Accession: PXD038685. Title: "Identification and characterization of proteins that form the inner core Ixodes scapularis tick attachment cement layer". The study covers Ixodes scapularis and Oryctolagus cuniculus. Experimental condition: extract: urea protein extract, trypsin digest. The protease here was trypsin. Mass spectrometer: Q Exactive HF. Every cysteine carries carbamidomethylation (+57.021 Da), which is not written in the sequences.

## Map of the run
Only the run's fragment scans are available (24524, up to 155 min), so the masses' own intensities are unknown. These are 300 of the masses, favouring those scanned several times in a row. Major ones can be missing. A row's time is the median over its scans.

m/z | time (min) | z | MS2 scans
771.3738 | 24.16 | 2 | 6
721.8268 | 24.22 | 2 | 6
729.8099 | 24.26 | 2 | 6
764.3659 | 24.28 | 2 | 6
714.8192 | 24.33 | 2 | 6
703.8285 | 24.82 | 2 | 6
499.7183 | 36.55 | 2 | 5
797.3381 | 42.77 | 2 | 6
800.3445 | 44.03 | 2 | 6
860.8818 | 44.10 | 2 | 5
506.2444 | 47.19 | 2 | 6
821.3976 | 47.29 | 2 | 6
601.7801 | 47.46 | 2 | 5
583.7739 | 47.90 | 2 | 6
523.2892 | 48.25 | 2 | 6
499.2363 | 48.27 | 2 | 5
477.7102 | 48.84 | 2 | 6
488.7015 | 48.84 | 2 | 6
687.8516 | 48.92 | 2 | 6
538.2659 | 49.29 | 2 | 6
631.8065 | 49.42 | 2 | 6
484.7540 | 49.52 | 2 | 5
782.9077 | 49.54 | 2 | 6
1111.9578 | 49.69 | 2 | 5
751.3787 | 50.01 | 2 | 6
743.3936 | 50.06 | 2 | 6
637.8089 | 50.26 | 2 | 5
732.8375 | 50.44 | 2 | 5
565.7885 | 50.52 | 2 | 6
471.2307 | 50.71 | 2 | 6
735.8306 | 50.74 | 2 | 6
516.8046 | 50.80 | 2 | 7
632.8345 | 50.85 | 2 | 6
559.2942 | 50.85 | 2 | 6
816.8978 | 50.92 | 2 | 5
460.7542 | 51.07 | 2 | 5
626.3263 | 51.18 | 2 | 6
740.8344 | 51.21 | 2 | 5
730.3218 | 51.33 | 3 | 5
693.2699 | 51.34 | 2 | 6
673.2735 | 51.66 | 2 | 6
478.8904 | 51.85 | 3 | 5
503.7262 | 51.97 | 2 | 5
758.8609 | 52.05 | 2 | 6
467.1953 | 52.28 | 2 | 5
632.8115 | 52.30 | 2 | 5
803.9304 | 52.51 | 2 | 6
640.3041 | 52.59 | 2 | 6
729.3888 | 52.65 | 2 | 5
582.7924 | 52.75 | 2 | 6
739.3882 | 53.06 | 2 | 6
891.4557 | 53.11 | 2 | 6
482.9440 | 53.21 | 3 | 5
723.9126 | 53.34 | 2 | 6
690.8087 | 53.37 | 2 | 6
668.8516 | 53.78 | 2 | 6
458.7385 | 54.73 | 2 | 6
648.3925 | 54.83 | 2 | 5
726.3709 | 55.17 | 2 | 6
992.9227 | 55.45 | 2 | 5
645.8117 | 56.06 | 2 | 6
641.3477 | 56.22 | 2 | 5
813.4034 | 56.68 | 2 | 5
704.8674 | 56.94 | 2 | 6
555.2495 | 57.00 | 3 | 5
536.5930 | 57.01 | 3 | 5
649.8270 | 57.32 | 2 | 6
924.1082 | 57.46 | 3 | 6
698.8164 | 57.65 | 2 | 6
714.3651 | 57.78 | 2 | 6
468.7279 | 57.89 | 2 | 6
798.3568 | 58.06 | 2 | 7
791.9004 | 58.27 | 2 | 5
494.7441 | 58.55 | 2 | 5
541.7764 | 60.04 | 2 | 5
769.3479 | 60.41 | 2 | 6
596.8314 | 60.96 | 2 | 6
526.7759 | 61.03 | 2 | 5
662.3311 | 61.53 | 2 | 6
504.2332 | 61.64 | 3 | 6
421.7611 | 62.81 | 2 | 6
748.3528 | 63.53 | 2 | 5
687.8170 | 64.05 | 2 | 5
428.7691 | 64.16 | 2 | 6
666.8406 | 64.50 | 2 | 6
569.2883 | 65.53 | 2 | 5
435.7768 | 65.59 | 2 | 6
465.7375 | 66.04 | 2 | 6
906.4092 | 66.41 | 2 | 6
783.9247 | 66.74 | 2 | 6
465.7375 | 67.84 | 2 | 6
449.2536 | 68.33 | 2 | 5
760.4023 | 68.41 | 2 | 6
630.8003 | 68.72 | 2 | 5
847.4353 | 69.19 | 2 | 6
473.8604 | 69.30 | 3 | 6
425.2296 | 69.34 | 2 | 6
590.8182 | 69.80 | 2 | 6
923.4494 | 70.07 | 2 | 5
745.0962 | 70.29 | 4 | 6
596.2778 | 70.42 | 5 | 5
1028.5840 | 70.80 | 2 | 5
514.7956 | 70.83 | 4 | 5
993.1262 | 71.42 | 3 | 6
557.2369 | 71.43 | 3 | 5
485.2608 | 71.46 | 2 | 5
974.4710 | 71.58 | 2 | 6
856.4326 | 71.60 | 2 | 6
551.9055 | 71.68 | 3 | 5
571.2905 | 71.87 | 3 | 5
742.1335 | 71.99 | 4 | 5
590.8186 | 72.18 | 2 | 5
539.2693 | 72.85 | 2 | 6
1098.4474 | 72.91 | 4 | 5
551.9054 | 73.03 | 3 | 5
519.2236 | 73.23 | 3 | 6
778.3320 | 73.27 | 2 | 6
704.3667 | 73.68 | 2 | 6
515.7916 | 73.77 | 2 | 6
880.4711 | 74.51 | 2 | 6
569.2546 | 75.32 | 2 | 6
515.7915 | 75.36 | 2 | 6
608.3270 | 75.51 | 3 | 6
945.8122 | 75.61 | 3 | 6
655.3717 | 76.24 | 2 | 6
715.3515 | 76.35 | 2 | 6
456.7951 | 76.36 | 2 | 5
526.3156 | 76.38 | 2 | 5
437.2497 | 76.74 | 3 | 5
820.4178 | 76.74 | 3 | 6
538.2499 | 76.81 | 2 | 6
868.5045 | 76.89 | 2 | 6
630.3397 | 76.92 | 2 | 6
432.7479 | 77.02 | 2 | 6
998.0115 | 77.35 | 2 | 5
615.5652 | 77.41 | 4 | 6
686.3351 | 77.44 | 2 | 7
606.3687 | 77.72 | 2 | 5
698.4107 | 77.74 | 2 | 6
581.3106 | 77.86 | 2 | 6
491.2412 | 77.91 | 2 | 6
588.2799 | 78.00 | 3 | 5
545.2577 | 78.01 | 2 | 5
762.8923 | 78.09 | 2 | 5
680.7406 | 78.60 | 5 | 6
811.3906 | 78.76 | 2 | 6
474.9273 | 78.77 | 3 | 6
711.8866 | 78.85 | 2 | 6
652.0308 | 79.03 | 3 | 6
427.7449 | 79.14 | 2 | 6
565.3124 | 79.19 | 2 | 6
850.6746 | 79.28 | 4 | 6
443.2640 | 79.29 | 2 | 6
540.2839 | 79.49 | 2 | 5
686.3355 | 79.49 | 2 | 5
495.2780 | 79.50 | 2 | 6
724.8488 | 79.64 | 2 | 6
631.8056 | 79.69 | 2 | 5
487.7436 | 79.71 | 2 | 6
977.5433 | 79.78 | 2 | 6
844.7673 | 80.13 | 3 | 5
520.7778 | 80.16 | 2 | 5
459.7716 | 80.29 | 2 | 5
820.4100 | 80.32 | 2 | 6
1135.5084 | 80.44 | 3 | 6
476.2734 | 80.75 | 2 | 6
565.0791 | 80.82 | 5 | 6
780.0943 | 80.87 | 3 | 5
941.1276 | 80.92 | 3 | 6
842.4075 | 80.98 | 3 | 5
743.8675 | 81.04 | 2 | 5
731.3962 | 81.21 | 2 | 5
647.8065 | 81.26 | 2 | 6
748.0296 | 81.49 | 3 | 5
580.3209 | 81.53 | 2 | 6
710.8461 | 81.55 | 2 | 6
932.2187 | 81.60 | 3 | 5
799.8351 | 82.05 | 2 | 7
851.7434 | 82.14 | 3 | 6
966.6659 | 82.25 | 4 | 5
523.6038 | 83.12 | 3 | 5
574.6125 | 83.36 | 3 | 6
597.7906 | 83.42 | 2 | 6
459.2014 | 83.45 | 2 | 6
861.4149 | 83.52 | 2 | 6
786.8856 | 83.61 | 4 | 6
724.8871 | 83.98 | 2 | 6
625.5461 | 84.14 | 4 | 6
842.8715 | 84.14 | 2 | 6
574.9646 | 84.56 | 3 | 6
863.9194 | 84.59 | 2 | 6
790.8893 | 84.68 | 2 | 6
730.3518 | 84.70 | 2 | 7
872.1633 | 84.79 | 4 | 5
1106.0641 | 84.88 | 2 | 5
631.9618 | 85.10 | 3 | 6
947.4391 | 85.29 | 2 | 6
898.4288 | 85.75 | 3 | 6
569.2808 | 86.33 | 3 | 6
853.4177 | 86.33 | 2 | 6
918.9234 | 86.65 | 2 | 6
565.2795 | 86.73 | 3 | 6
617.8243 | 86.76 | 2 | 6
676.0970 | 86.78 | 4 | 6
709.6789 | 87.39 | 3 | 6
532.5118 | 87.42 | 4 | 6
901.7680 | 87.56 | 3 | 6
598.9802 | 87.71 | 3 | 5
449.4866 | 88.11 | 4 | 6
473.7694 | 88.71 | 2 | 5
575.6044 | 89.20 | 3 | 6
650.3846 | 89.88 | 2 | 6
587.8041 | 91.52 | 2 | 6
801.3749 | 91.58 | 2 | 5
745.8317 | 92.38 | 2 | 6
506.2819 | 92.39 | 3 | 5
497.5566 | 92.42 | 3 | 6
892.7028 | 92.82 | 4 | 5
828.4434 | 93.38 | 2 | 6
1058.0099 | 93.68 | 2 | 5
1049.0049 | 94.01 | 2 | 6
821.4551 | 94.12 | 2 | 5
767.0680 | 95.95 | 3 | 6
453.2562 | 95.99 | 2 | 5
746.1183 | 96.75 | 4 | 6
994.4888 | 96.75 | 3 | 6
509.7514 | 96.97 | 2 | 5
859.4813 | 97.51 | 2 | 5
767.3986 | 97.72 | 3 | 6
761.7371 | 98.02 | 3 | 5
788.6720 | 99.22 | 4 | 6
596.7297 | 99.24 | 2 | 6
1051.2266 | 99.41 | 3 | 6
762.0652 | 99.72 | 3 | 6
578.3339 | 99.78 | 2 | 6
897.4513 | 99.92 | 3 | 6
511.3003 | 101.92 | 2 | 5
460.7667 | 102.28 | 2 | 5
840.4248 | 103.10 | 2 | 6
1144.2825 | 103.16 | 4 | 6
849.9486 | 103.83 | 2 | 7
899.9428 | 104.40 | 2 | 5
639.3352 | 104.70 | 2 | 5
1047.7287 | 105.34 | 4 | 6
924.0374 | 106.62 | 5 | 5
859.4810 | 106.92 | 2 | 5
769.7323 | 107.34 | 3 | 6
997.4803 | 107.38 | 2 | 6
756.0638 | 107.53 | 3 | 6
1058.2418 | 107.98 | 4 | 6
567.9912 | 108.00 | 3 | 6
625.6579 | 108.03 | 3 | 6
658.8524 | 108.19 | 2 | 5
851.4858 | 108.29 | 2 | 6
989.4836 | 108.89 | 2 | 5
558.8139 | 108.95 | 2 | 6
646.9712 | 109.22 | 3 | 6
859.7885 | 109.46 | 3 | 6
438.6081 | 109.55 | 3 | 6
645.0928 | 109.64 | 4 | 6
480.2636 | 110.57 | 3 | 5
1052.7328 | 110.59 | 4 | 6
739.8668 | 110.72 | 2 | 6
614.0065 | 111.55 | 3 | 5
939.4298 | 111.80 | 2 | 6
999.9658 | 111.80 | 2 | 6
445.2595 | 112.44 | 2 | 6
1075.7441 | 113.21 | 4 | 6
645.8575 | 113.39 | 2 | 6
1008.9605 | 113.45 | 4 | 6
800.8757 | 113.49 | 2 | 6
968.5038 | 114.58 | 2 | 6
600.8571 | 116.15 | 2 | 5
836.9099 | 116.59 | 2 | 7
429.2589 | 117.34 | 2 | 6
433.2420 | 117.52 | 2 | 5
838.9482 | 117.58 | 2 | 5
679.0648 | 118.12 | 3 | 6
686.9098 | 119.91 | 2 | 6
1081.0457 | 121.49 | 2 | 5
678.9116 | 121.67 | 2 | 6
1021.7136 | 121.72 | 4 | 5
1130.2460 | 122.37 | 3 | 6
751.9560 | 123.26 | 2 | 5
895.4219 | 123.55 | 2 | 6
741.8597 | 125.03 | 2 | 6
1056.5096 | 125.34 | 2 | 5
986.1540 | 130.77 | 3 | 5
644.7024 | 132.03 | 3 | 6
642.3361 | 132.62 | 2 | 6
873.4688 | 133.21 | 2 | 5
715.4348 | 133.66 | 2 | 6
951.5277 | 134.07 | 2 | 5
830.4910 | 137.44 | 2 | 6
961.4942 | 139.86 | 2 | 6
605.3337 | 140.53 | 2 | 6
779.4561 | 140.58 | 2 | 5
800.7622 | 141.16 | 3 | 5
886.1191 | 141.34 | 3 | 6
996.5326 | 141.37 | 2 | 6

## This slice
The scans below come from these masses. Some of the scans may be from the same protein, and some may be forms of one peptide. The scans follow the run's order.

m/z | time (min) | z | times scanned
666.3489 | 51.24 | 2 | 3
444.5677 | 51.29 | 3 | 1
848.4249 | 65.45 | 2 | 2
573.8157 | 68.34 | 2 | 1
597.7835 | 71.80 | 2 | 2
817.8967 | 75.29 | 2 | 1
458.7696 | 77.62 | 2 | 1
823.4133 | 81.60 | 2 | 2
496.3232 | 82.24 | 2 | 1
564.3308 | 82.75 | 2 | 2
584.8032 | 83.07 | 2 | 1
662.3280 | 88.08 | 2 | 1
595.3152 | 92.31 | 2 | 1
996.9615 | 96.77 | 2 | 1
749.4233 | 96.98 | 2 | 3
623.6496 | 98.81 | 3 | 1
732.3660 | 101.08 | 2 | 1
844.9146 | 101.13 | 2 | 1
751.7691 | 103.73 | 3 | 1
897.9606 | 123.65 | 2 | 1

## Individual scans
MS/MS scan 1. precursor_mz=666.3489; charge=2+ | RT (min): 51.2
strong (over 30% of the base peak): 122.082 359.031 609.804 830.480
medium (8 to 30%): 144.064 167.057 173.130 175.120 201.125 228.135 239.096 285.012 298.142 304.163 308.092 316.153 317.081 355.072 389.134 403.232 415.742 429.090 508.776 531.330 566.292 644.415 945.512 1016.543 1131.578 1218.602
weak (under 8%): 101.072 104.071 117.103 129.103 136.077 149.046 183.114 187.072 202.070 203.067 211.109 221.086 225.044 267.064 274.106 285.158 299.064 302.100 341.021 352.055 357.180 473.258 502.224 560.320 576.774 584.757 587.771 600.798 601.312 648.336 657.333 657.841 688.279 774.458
Interpretation: ISDADGELKVER (confident, 99%)
Annotated peaks:
173.130  a2
175.120  y1
183.114  b2-H2O
187.072  internal DA
201.125  b2
203.067  internal SD
274.106  internal SDA
298.142  b3-H2O
302.100  internal DAD
304.163  y2
316.153  b3
389.134  internal SDAD
403.232  y3
415.742  y7²⁺
473.258  y8²⁺
502.224  b5
508.776  y9²⁺
531.330  y4
566.292  y10²⁺
600.798  y11-H2O²⁺
609.804  y11²⁺
644.415  y5
657.333  p-H2O²⁺
657.841  p-NH3²⁺
688.279  b7
830.480  y7
945.512  y8
1016.543  y9
1131.578  y10
1218.602  y11

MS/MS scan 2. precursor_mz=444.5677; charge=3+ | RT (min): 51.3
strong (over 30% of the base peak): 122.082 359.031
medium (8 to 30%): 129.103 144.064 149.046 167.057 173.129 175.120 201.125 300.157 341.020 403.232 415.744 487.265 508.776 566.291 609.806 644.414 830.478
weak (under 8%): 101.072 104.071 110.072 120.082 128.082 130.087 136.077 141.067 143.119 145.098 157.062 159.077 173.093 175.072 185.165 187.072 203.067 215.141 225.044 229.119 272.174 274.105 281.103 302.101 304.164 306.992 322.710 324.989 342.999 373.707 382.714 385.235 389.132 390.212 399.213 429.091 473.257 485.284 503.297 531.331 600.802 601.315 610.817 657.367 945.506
Same neutral mass as scan 1, at another charge and at about the same time. The peaks in common include scan 1's y5, y7, y7²⁺, y8, y8²⁺, y9²⁺, y10²⁺ and y11²⁺.
Interpretation: ISDADGELKVER (confident, 99%)
Annotated peaks:
173.129  a2
175.120  y1
201.125  b2
274.105  internal SDA
300.157  internal GEL
302.101  internal DAD
304.164  y2
322.710  y5²⁺
389.132  internal SDAD
403.232  y3
415.744  y7²⁺
473.257  y8²⁺
508.776  y9²⁺
531.331  y4
566.291  y10²⁺
600.802  y11-H2O²⁺
609.806  y11²⁺
644.414  y5
830.478  y7
945.506  y8

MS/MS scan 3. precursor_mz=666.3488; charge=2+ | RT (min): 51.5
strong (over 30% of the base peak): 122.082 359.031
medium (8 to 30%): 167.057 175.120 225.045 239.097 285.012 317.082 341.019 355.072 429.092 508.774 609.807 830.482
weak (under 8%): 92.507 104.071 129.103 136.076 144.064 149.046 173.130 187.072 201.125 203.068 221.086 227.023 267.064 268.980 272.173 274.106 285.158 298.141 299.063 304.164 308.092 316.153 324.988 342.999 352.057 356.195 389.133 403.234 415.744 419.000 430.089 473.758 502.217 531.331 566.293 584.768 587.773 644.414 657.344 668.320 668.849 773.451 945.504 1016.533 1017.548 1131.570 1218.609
Same precursor as scan 1 and at about the same time. The peaks in common include scan 1's y7²⁺, y8, y9, y9²⁺, y10, y10²⁺, y11 and y11²⁺.
Interpretation: ISDADGELKVER (confident, 99%)
Annotated peaks:
173.130  a2
175.120  y1
201.125  b2
274.106  internal SDA
298.141  b3-H2O
304.164  y2
316.153  b3
389.133  internal SDAD
403.234  y3
415.744  y7²⁺
502.217  b5
508.774  y9²⁺
531.331  y4
566.293  y10²⁺
609.807  y11²⁺
644.414  y5
657.344  p-H2O²⁺
773.451  y6
830.482  y7
945.504  y8
1016.533  y9
1131.570  y10
1218.609  y11

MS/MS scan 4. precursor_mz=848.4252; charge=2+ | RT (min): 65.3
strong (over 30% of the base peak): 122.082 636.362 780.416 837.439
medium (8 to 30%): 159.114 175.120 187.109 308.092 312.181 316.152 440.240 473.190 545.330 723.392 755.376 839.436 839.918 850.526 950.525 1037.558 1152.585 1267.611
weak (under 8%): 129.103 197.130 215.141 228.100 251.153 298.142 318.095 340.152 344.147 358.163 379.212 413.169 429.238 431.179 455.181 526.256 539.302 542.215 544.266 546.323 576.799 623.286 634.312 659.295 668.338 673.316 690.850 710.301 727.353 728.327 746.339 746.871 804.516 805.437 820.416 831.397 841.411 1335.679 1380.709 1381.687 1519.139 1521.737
Interpretation: SVELDDSLGGSPVQHR (confident, 99%)
Annotated peaks:
159.114  a2
175.120  y1
187.109  b2
197.130  internal PV
298.142  b3-H2O
312.181  y2
316.152  b3
318.095  internal DDS
340.152  internal ELD-H2O
344.147  internal LDD
358.163  internal ELD
429.238  b4
431.179  internal LDDS
440.240  y3
473.190  internal ELDD
526.256  b5-H2O
544.266  b5
576.799  y11²⁺
634.312  y12²⁺
636.362  y5
659.295  b6
690.850  y13²⁺
723.392  y6
746.871  y14-NH3²⁺
755.376  y14²⁺
780.416  y7
820.416  y8-NH3
837.439  y8
839.918  p-NH3²⁺
841.411  b8-H2O
950.525  y9
1037.558  y10
1152.585  y11
1267.611  y12
1380.709  y13
1521.737  b15

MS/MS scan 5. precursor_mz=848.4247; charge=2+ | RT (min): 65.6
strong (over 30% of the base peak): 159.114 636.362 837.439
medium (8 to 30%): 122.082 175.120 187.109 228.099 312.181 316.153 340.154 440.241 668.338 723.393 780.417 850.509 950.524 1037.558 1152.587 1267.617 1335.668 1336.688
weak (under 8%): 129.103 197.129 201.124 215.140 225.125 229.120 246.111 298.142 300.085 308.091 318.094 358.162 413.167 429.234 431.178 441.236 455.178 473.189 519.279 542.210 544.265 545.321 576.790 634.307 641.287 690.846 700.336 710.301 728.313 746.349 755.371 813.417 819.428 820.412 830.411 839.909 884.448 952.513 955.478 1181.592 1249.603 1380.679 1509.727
Same precursor as scan 4 and at about the same time. Shared peaks include scan 4's y10, y11, y11²⁺, y12, y12²⁺, y13, y13²⁺ and y14²⁺.
Interpretation: SVELDDSLGGSPVQHR (confident, 99%)
Annotated peaks:
159.114  a2
175.120  y1
187.109  b2
197.129  internal PV
201.124  internal SL
229.120  internal VE
298.142  b3-H2O
300.085  internal DDS-H2O
312.181  y2
316.153  b3
318.094  internal DDS
340.154  internal ELD-H2O
358.162  internal ELD
429.234  b4
431.178  internal LDDS
440.241  y3
473.189  internal ELDD
519.279  y10²⁺
544.265  b5
576.790  y11²⁺
634.307  y12²⁺
636.362  y5
641.287  b6-H2O
690.846  y13²⁺
723.393  y6
728.313  b7-H2O
755.371  y14²⁺
780.417  y7
819.428  y8-H2O
820.412  y8-NH3
837.439  y8
839.909  p-NH3²⁺
950.524  y9
1037.558  y10
1152.587  y11
1249.603  y12-H2O
1267.617  y12
1380.679  y13
1509.727  y14

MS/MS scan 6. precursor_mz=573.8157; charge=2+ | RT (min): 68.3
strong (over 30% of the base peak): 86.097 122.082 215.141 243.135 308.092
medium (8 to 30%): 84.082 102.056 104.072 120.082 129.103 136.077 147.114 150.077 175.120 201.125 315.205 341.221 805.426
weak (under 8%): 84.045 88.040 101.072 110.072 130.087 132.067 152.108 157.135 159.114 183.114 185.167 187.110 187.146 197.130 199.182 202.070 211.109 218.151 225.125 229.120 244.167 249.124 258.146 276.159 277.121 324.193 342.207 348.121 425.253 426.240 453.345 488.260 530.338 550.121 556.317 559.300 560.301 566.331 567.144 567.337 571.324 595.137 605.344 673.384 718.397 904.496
Interpretation: LEVSFQQPAK (confident, 99%)
Annotated peaks:
84.045  imm. E-H2O
84.082  imm. K-NH3
86.097  imm. L/I
101.072  imm. Q
102.056  imm. E
120.082  imm. F
129.103  y1-H2O
130.087  y1-NH3
147.114  y1
159.114  internal VS-CO
187.110  internal VS
201.125  y2-NH3
211.109  internal EV-H2O
215.141  a2
218.151  y2
225.125  b2-H2O
229.120  internal EV
243.135  b2
315.205  y3
324.193  b3-H2O
342.207  b3
425.253  y4-H2O
426.240  y4-NH3
571.324  y5
718.397  y6
805.426  y7
904.496  y8

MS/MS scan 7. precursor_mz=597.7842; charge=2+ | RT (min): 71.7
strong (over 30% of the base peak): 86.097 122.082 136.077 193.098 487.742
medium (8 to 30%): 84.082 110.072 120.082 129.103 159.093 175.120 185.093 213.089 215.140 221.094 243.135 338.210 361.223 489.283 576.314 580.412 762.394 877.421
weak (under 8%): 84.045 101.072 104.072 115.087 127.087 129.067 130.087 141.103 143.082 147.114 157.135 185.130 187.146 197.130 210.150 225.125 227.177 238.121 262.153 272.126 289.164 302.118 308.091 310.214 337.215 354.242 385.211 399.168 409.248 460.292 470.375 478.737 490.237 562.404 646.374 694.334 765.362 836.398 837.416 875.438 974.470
Interpretation: GYPDWSQVSR (confident, 99%)
Annotated peaks:
84.045  imm. Q-NH3
101.072  imm. Q
136.077  imm. Y
159.093  imm. W
175.120  y1
193.098  a2
221.094  b2
262.153  y2
361.223  y3
399.168  internal PDW
478.737  y8-H2O²⁺
487.742  y8²⁺
489.283  y4
576.314  y5
762.394  y6
877.421  y7
974.470  y8

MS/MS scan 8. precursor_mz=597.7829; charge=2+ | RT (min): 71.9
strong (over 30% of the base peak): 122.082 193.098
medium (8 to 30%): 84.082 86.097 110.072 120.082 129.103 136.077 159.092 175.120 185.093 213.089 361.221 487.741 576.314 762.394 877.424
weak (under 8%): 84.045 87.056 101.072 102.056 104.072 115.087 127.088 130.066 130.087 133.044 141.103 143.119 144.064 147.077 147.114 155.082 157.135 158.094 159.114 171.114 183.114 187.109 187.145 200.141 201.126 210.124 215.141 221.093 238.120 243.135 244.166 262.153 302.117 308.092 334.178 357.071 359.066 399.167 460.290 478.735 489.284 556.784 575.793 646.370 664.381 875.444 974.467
The same precursor as scan 7 and at about the same time. Shared peaks include that scan's y2, y3, y4, y5, y6, y7, y8 and y8²⁺.
Interpretation: GYPDWSQVSR (confident, 99%)
Annotated peaks:
84.045  imm. Q-NH3
101.072  imm. Q
136.077  imm. Y
158.094  y1-NH3
159.092  imm. W
175.120  y1
193.098  a2
221.093  b2
262.153  y2
361.221  y3
399.167  internal PDW
478.735  y8-H2O²⁺
487.741  y8²⁺
489.284  y4
576.314  y5
762.394  y6
877.424  y7
974.467  y8

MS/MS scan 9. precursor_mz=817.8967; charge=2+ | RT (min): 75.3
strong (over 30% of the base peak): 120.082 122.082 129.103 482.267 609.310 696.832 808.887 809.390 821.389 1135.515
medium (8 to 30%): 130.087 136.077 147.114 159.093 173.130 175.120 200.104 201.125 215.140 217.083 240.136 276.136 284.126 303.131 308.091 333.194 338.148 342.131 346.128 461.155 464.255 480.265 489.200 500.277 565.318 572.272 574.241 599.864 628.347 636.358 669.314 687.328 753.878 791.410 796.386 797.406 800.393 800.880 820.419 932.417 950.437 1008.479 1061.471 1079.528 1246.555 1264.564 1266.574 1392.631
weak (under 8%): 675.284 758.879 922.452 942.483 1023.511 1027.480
Interpretation: EIKEGQEPDEFWK (confident, 99%)
Annotated peaks:
120.082  imm. F
129.103  y1-H2O
130.087  y1-NH3
147.114  y1
159.093  imm. W
215.140  a2
333.194  y2
342.131  internal EPD
480.265  y3
482.267  b4-H2O
489.200  internal PDEF
500.277  b4
609.310  y4
675.284  internal PDEFW
696.832  y11²⁺
796.386  b7-H2O
808.887  p-H2O²⁺
809.390  p-NH3²⁺
821.389  y6
932.417  y7-H2O
950.437  y7
1008.479  b9-H2O
1061.471  y8-NH3
1135.515  y9
1246.555  y10-H2O
1264.564  y10

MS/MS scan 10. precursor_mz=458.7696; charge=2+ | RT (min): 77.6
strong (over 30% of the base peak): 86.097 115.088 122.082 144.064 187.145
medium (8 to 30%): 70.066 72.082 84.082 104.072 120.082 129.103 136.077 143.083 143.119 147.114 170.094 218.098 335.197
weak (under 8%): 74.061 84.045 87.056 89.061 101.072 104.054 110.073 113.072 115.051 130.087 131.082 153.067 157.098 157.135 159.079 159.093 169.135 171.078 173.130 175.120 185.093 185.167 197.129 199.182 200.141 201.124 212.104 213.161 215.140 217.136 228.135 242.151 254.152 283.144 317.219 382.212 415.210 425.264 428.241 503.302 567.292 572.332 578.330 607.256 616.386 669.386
Interpretation: AASAIWAVK (confident, 99%)
Annotated peaks:
72.082  imm. V
84.082  imm. K-NH3
86.097  imm. L/I
115.088  a2
129.103  y1-H2O
130.087  y1-NH3
143.083  b2
147.114  y1
159.093  imm. W
212.104  b3-H2O
283.144  b4-H2O
317.219  y3
503.302  y4
616.386  y5

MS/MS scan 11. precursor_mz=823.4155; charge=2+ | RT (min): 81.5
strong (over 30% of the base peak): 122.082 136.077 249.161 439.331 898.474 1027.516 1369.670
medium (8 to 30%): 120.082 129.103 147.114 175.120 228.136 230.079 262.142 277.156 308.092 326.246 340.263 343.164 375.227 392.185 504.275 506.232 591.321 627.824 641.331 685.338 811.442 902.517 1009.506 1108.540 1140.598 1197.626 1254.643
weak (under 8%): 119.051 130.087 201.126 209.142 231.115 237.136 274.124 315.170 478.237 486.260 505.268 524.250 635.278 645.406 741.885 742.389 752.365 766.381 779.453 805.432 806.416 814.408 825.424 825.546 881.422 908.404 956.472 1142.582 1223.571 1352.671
Interpretation: YLDGGIESGLHELDK (confident, 99%)
Annotated peaks:
129.103  y1-H2O
130.087  y1-NH3
136.077  imm. Y
147.114  y1
228.136  internal GGI
230.079  internal DGG
249.161  a2
262.142  y2
277.156  b2
343.164  internal LDGG
375.227  y3
392.185  b3
478.237  a5
486.260  y4-H2O
504.275  y4
506.232  b5
627.824  y12²⁺
641.331  y5
685.338  y13²⁺
741.885  y14²⁺
742.389  y14²⁺+i
811.442  y7
814.408  p-H2O²⁺
898.474  y8
1009.506  y9-H2O
1027.516  y9
1140.598  y10
1197.626  y11
1254.643  y12
1369.670  y13

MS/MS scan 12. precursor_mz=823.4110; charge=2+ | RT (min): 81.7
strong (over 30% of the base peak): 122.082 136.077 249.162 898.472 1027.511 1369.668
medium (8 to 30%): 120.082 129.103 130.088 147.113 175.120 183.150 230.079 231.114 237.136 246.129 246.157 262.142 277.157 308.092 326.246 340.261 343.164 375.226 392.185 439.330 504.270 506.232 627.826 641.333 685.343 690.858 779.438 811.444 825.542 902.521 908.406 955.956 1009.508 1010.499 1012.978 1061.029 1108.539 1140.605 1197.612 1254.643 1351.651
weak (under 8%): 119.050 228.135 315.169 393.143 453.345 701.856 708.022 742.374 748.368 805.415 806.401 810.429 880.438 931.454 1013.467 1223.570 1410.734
Same precursor as scan 11 and at about the same time. The peaks in common include scan 11's y8, y9, y10, y11, y12, y12²⁺, y13 and y13²⁺.
Interpretation: YLDGGIESGLHELDK (confident, 99%)
Annotated peaks:
129.103  y1-H2O
130.088  y1-NH3
136.077  imm. Y
147.113  y1
228.135  internal GGI
230.079  internal DGG
249.162  a2
262.142  y2
277.157  b2
343.164  internal LDGG
375.226  y3
392.185  b3
504.270  y4
506.232  b5
627.826  y12²⁺
641.333  y5
685.343  y13²⁺
748.368  b7
811.444  y7
898.472  y8
1009.508  y9-H2O
1010.499  y9-NH3
1027.511  y9
1140.605  y10
1197.612  y11
1254.643  y12
1351.651  y13-H2O
1369.668  y13

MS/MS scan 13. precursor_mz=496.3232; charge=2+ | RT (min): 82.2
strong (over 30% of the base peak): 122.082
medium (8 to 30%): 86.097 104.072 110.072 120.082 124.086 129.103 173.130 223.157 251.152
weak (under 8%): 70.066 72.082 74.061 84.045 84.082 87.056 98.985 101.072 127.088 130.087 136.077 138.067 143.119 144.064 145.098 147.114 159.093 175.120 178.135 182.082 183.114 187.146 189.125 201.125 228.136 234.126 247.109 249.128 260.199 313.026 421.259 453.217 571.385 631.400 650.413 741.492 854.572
Interpretation: HIGLPLTIK (confident, 99%)
Annotated peaks:
70.066  imm. P
74.061  imm. T
84.082  imm. K-NH3
86.097  imm. L/I
110.072  imm. H
129.103  y1-H2O
130.087  y1-NH3
147.114  y1
223.157  a2
251.152  b2
260.199  y2
421.259  b4
571.385  y5
631.400  b6
741.492  y7
854.572  y8

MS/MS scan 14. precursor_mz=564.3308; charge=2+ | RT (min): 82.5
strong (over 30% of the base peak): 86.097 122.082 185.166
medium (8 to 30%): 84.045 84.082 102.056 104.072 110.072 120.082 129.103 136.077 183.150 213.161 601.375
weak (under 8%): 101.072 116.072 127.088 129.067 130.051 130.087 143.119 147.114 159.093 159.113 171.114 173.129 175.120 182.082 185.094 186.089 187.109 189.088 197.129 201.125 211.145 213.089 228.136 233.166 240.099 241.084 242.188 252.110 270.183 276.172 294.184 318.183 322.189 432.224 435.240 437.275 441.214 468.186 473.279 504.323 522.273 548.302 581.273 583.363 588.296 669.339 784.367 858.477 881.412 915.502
Interpretation: VIGGAEPPLFK (confident, 99%)
Annotated peaks:
84.045  imm. E-H2O
84.082  imm. K-NH3
86.097  imm. L/I
101.072  internal GA-CO
102.056  imm. E
120.082  imm. F
129.067  internal GA
129.103  y1-H2O
130.087  y1-NH3
143.119  internal IG-CO
147.114  y1
171.114  internal IG
183.150  internal PL-CO
185.166  a2
186.089  internal GGA
211.145  internal PL
213.161  b2
228.136  internal IGG
242.188  a3
270.183  b3
276.172  y2-H2O
294.184  y2
504.323  y4
601.375  y5
858.477  y8
915.502  y9

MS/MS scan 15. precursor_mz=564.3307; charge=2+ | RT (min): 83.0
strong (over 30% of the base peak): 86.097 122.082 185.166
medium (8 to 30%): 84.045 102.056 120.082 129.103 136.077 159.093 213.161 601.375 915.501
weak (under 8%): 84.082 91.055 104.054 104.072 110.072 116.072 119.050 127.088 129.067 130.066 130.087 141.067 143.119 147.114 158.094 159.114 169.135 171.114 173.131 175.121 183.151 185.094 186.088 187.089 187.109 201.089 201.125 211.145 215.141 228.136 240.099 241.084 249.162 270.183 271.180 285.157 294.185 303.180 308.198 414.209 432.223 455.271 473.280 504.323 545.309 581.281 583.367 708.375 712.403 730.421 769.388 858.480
The same precursor as scan 14 and at about the same time. The peaks in common include that scan's b2, b3, y1, y2, y4, y5, y8 and y9.
Interpretation: VIGGAEPPLFK (confident, 99%)
Annotated peaks:
84.045  imm. E-H2O
84.082  imm. K-NH3
86.097  imm. L/I
102.056  imm. E
120.082  imm. F
129.067  internal GA
129.103  y1-H2O
130.087  y1-NH3
143.119  internal IG-CO
147.114  y1
171.114  internal IG
183.151  internal PL-CO
185.166  a2
186.088  internal GGA
201.089  internal AE
211.145  internal PL
213.161  b2
228.136  internal IGG
270.183  b3
294.185  y2
308.198  internal PPL
455.271  internal PPLF
504.323  y4
601.375  y5
712.403  y6-H2O
730.421  y6
858.480  y8
915.501  y9

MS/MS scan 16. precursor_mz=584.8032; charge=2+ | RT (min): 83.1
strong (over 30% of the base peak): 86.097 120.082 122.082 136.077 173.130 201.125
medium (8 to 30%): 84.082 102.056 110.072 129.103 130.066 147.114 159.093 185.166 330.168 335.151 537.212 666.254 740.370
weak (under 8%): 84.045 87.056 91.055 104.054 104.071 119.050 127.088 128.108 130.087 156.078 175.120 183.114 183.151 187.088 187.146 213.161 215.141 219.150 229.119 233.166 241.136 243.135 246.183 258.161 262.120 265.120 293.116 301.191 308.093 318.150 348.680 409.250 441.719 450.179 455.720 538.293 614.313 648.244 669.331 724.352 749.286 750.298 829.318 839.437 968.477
Interpretation: SLEVAMEYVK (confident, 99%)
Annotated peaks:
84.045  imm. E-H2O
84.082  imm. K-NH3
86.097  imm. L/I
102.056  imm. E
104.054  imm. M
129.103  y1-H2O
130.087  y1-NH3
136.077  imm. Y
147.114  y1
173.130  a2
183.114  b2-H2O
201.125  b2
215.141  internal LE-CO
229.119  internal EV
243.135  internal LE
246.183  y2
265.120  internal EY-CO
293.116  internal EY
330.168  b3
409.250  y3
538.293  y4
669.331  y5
740.370  y6
839.437  y7
968.477  y8

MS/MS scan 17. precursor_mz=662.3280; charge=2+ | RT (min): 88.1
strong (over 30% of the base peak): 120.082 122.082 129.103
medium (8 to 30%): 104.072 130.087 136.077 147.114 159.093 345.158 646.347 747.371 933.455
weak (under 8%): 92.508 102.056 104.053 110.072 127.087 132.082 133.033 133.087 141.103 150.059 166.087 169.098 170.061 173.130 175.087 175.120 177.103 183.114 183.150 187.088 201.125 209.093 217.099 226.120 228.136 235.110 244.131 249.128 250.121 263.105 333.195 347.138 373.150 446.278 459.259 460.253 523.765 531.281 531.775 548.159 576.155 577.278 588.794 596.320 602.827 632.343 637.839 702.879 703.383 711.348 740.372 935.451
Interpretation: FDKWDADLWK (confident, 99%)
Annotated peaks:
120.082  imm. F
129.103  y1-H2O
130.087  y1-NH3
147.114  y1
159.093  imm. W
235.110  a2
263.105  b2
333.195  y2
446.278  y3
531.281  y8²⁺
577.278  b4
588.794  y9²⁺
632.343  y5
747.371  y6
933.455  y7

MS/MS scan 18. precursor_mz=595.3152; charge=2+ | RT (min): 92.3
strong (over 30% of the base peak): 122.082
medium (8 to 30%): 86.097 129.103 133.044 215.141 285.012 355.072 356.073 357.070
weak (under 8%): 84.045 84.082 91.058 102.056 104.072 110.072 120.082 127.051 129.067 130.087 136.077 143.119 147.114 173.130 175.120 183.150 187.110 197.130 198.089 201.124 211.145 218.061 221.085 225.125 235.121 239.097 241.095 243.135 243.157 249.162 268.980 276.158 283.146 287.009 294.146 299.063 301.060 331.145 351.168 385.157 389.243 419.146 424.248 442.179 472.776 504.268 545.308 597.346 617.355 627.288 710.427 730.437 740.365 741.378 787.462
Interpretation: EICGLLDLEK (confident, 99%)
Annotated peaks:
84.045  imm. E-H2O
84.082  imm. K-NH3
86.097  imm. L/I
102.056  a1
129.103  y1-H2O
130.087  y1-NH3
133.044  imm. C(cam)
147.114  y1
215.141  a2
225.125  b2-H2O
243.135  b2
276.158  y2
385.157  b3-H2O
389.243  y3
442.179  b4-H2O
504.268  y4
617.355  y5
730.437  y6
787.462  y7

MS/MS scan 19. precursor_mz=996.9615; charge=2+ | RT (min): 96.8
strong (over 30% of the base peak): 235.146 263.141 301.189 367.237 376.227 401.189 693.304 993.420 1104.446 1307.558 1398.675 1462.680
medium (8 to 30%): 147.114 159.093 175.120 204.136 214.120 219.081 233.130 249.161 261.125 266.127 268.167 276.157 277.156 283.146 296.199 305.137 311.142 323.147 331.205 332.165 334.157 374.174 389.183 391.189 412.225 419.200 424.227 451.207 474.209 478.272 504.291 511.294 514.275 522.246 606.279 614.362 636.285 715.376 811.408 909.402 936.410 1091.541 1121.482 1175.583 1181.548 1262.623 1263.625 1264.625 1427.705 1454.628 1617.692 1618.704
Interpretation: YVIYFWQGNESSQDEK (confident, 99%)
Annotated peaks:
147.114  y1
159.093  imm. W
235.146  a2
263.141  b2
276.157  y2
376.227  b3
391.189  y3
424.227  internal IYF
606.279  y5
693.304  y6
993.420  y9
1104.446  y10-NH3
1121.482  y10
1307.558  y11
1454.628  y12
1617.692  y13
1618.704  y13+i

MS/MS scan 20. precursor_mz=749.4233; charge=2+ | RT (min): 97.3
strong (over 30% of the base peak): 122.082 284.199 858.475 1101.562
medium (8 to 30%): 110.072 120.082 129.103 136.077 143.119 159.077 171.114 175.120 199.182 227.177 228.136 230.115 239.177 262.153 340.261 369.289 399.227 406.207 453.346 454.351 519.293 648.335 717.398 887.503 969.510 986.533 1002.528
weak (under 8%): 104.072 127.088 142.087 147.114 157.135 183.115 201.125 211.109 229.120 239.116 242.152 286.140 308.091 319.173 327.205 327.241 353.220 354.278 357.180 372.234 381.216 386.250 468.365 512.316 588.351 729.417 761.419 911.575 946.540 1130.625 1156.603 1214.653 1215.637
Interpretation: LGLLDQPLELSGSR (confident, 99%)
Annotated peaks:
143.119  a2
171.114  b2
175.120  y1
183.115  internal LS-H2O
199.182  internal LL-CO
201.125  internal LS
227.177  internal LL
229.120  internal LD
262.153  y2
284.199  b3
319.173  y3
357.180  internal LDQ
381.216  y7²⁺
399.227  internal GLLD
406.207  y4
512.316  b5
519.293  y5
648.335  y6
761.419  y7
858.475  y8
969.510  y9-NH3
986.533  y9
1101.562  y10
1214.653  y11

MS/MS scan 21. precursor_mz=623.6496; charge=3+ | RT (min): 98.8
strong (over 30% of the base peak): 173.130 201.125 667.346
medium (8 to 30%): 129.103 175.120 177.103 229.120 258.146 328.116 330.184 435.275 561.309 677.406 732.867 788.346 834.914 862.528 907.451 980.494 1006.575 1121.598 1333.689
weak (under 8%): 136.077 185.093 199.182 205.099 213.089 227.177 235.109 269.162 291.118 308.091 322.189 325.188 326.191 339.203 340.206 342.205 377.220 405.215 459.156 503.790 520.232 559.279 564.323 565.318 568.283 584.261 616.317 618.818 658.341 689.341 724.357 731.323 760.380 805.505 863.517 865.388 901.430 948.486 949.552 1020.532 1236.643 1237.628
Interpretation: SIGFMPDDGSGKLEIFR (confident, 99%)
Annotated peaks:
173.130  a2
175.120  y1
177.103  internal GF-CO
185.093  internal PD-CO
201.125  b2
205.099  internal GF
213.089  internal PD
258.146  b3
322.189  y2
328.116  internal PDD
339.203  y5²⁺
377.220  a4
405.215  b4
435.275  y3
459.156  internal MPDD
503.790  y9²⁺
561.309  y10²⁺
564.323  y4
618.818  y11²⁺
658.341  y12-H2O²⁺
667.346  y12²⁺
677.406  y5
724.357  y13-NH3²⁺
732.867  y13²⁺
805.505  y6
834.914  y15²⁺
862.528  y7
949.552  y8
1006.575  y9
1121.598  y10
1236.643  y11
1333.689  y12

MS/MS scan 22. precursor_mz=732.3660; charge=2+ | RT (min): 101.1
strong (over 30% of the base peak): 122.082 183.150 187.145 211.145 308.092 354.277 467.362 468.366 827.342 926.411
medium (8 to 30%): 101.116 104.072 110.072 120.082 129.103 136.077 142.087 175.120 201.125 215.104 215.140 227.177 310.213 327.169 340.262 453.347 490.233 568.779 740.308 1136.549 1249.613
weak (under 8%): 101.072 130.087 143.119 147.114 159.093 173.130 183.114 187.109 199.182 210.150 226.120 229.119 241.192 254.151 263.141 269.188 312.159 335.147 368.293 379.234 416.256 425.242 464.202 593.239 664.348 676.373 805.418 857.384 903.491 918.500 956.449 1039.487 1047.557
Interpretation: VDLPIVSFEECR (confident, 99%)
Annotated peaks:
120.082  imm. F
175.120  y1
187.109  a2
215.104  b2
310.213  internal PIV
425.242  b4
568.779  y9²⁺
593.239  y4
740.308  y5
827.342  y6
926.411  y7
1039.487  y8
1136.549  y9

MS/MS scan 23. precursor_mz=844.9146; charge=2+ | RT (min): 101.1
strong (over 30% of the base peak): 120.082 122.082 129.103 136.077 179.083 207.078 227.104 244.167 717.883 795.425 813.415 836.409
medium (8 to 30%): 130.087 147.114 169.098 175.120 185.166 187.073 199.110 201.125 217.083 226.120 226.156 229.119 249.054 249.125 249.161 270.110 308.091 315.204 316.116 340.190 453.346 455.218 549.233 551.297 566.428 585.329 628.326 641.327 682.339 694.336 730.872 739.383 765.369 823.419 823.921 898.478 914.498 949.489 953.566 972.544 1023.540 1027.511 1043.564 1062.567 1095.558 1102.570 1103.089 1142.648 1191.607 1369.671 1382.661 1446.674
Compared with scan 11, the neutral mass is about 43.00 Da heavier. Recurring here: scan 11's y1, y5, y8, y9 and y13. Moved by the same mass: that scan's b5 to 549.233.
Interpretation: [+43.0058]-YLDGGIESGLHELDK (leaning, 75%)
Annotated peaks:
129.103  y1-H2O
130.087  y1-NH3
136.077  imm. Y
147.114  y1
179.083  a1
207.078  b1
549.233  b5
641.327  y5
836.409  p-NH3²⁺
898.478  y8
1027.511  y9
1369.671  y13

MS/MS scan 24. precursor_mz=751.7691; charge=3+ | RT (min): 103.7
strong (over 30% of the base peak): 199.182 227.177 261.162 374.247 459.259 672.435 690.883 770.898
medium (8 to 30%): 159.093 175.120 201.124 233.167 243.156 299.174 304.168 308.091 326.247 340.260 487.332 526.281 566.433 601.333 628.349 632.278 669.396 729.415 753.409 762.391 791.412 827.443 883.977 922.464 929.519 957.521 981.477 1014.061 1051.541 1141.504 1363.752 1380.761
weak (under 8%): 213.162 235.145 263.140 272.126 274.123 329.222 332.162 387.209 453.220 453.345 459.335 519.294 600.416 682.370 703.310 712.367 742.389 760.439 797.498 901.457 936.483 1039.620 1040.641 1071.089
Interpretation: ILLFLLCPEDNKKPLPGSAK (confident, 99%)
Annotated peaks:
199.182  a2
201.124  y2-NH3
227.177  b2
233.167  internal LF-CO
261.162  internal LF
274.123  internal LC
340.260  b3
374.247  internal LLF
387.209  internal LLC
459.259  y5
459.335  a4
487.332  b4
600.416  b5
669.396  y7
682.370  y13-NH3²⁺
690.883  y13²⁺
712.367  internal PEDNKK
762.391  y14-NH3²⁺
770.898  y14²⁺
797.498  y8
827.443  y15²⁺
883.977  y16²⁺
957.521  y17²⁺
1014.061  y18²⁺
1039.620  y10
1380.761  y13

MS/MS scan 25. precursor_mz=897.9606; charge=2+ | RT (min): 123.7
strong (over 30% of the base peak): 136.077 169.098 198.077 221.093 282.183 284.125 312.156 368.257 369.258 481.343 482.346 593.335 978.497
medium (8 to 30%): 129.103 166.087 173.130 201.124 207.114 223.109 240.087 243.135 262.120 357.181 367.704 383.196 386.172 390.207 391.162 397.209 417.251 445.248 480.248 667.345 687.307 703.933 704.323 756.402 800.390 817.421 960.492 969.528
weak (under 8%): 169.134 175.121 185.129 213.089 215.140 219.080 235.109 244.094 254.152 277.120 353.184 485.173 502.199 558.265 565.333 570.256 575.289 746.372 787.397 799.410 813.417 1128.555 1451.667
Interpretation: IENFELAPVDPAIYGF (confident, 99%)
Annotated peaks:
136.077  imm. Y
166.087  y1
215.140  a2
223.109  y2
243.135  b2
282.183  internal LAP
284.125  internal DPA
312.156  internal PVD
357.181  b3
383.196  internal APVD
386.172  y3
390.207  internal FEL
391.162  internal ENF
397.209  internal DPAI
445.248  internal PAIY
480.248  internal PVDPA
593.335  internal PVDPAI
667.345  y6
746.372  b6
799.410  b7-H2O
800.390  b7-NH3
817.421  b7
960.492  y9-H2O
978.497  y9
1128.555  b10

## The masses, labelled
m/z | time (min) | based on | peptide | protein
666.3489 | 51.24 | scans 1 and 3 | ISDADGELKVER | Putative actin regulatory protein supervillin gelsolin/villin family (A0A4D5RIY5)
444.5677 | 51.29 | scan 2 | ISDADGELKVER | Putative actin regulatory protein supervillin gelsolin/villin family (A0A4D5RIY5)
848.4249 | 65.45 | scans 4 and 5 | SVELDDSLGGSPVQHR | Putative actin regulatory protein supervillin gelsolin/villin family (A0A4D5RIY5)
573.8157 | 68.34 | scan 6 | LEVSFQQPAK | Putative rna polymerase sigma factor (A0A4D5RG02)
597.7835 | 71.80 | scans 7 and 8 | GYPDWSQVSR | Putative actin regulatory protein supervillin gelsolin/villin family (A0A4D5RIY5)
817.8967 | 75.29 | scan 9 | EIKEGQEPDEFWK | Putative actin regulatory protein supervillin gelsolin/villin family (A0A4D5RIY5)
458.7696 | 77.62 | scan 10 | AASAIWAVK | Putative actin regulatory protein supervillin gelsolin/villin family (A0A4D5RIY5)
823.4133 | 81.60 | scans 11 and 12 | YLDGGIESGLHELDK | Putative actin regulatory protein supervillin gelsolin/villin family (A0A4D5RIY5)
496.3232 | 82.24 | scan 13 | HIGLPLTIK | Glutathione S-transferase, putative (B7PH12)
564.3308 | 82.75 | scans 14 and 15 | VIGGAEPPLFK | Putative actin regulatory protein supervillin gelsolin/villin family (A0A4D5RIY5)
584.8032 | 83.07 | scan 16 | SLEVAMEYVK | Putative actin regulatory protein supervillin gelsolin/villin family (A0A4D5RIY5)
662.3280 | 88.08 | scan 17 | FDKWDADLWK | Putative actin regulatory protein supervillin gelsolin/villin family (A0A4D5RIY5)
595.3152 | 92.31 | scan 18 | EICGLLDLEK | Putative rna polymerase sigma factor (A0A4D5RG02)
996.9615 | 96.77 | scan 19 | YVIYFWQGNESSQDEK | Putative actin regulatory protein supervillin gelsolin/villin family (A0A4D5RIY5)
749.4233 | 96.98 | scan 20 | LGLLDQPLELSGSR | Putative rna polymerase sigma factor (A0A4D5RG02)
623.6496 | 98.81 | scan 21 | SIGFMPDDGSGKLEIFR | Putative actin regulatory protein supervillin gelsolin/villin family (A0A4D5RIY5)
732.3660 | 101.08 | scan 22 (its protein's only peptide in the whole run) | VDLPIVSFEECR | Ovochymase, putative (B7QFV9) (rests on one peptide)
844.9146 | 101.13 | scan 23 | [+43.0058]-YLDGGIESGLHELDK (uncertain) | Putative actin regulatory protein supervillin gelsolin/villin family (A0A4D5RIY5), if the peptide is right
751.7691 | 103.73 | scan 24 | ILLFLLCPEDNKKPLPGSAK | Putative rna polymerase sigma factor (A0A4D5RG02)
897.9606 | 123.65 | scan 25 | IENFELAPVDPAIYGF | Putative actin regulatory protein supervillin gelsolin/villin family (A0A4D5RIY5)

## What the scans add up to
- Scans 1, 2, 3, 4, 5, 7, 8, 9, 10, 11, 12, 14, 15, 16, 17, 19, 21 and 25: 12 peptides of Putative actin regulatory protein supervillin gelsolin/villin family (A0A4D5RIY5). These scans cover residues 123-138, 158-172, 299-310, 364-384, 435-467, 488-512, 638-650, 727-736 and 765-774 of its 789 residues. Scan 23 may belong here too.
- Scans 6, 18, 20 and 24: 4 peptides of Putative rna polymerase sigma factor (A0A4D5RG02). These scans cover residues 69-82, 90-99, 183-192 and 203-222 of its 540 residues.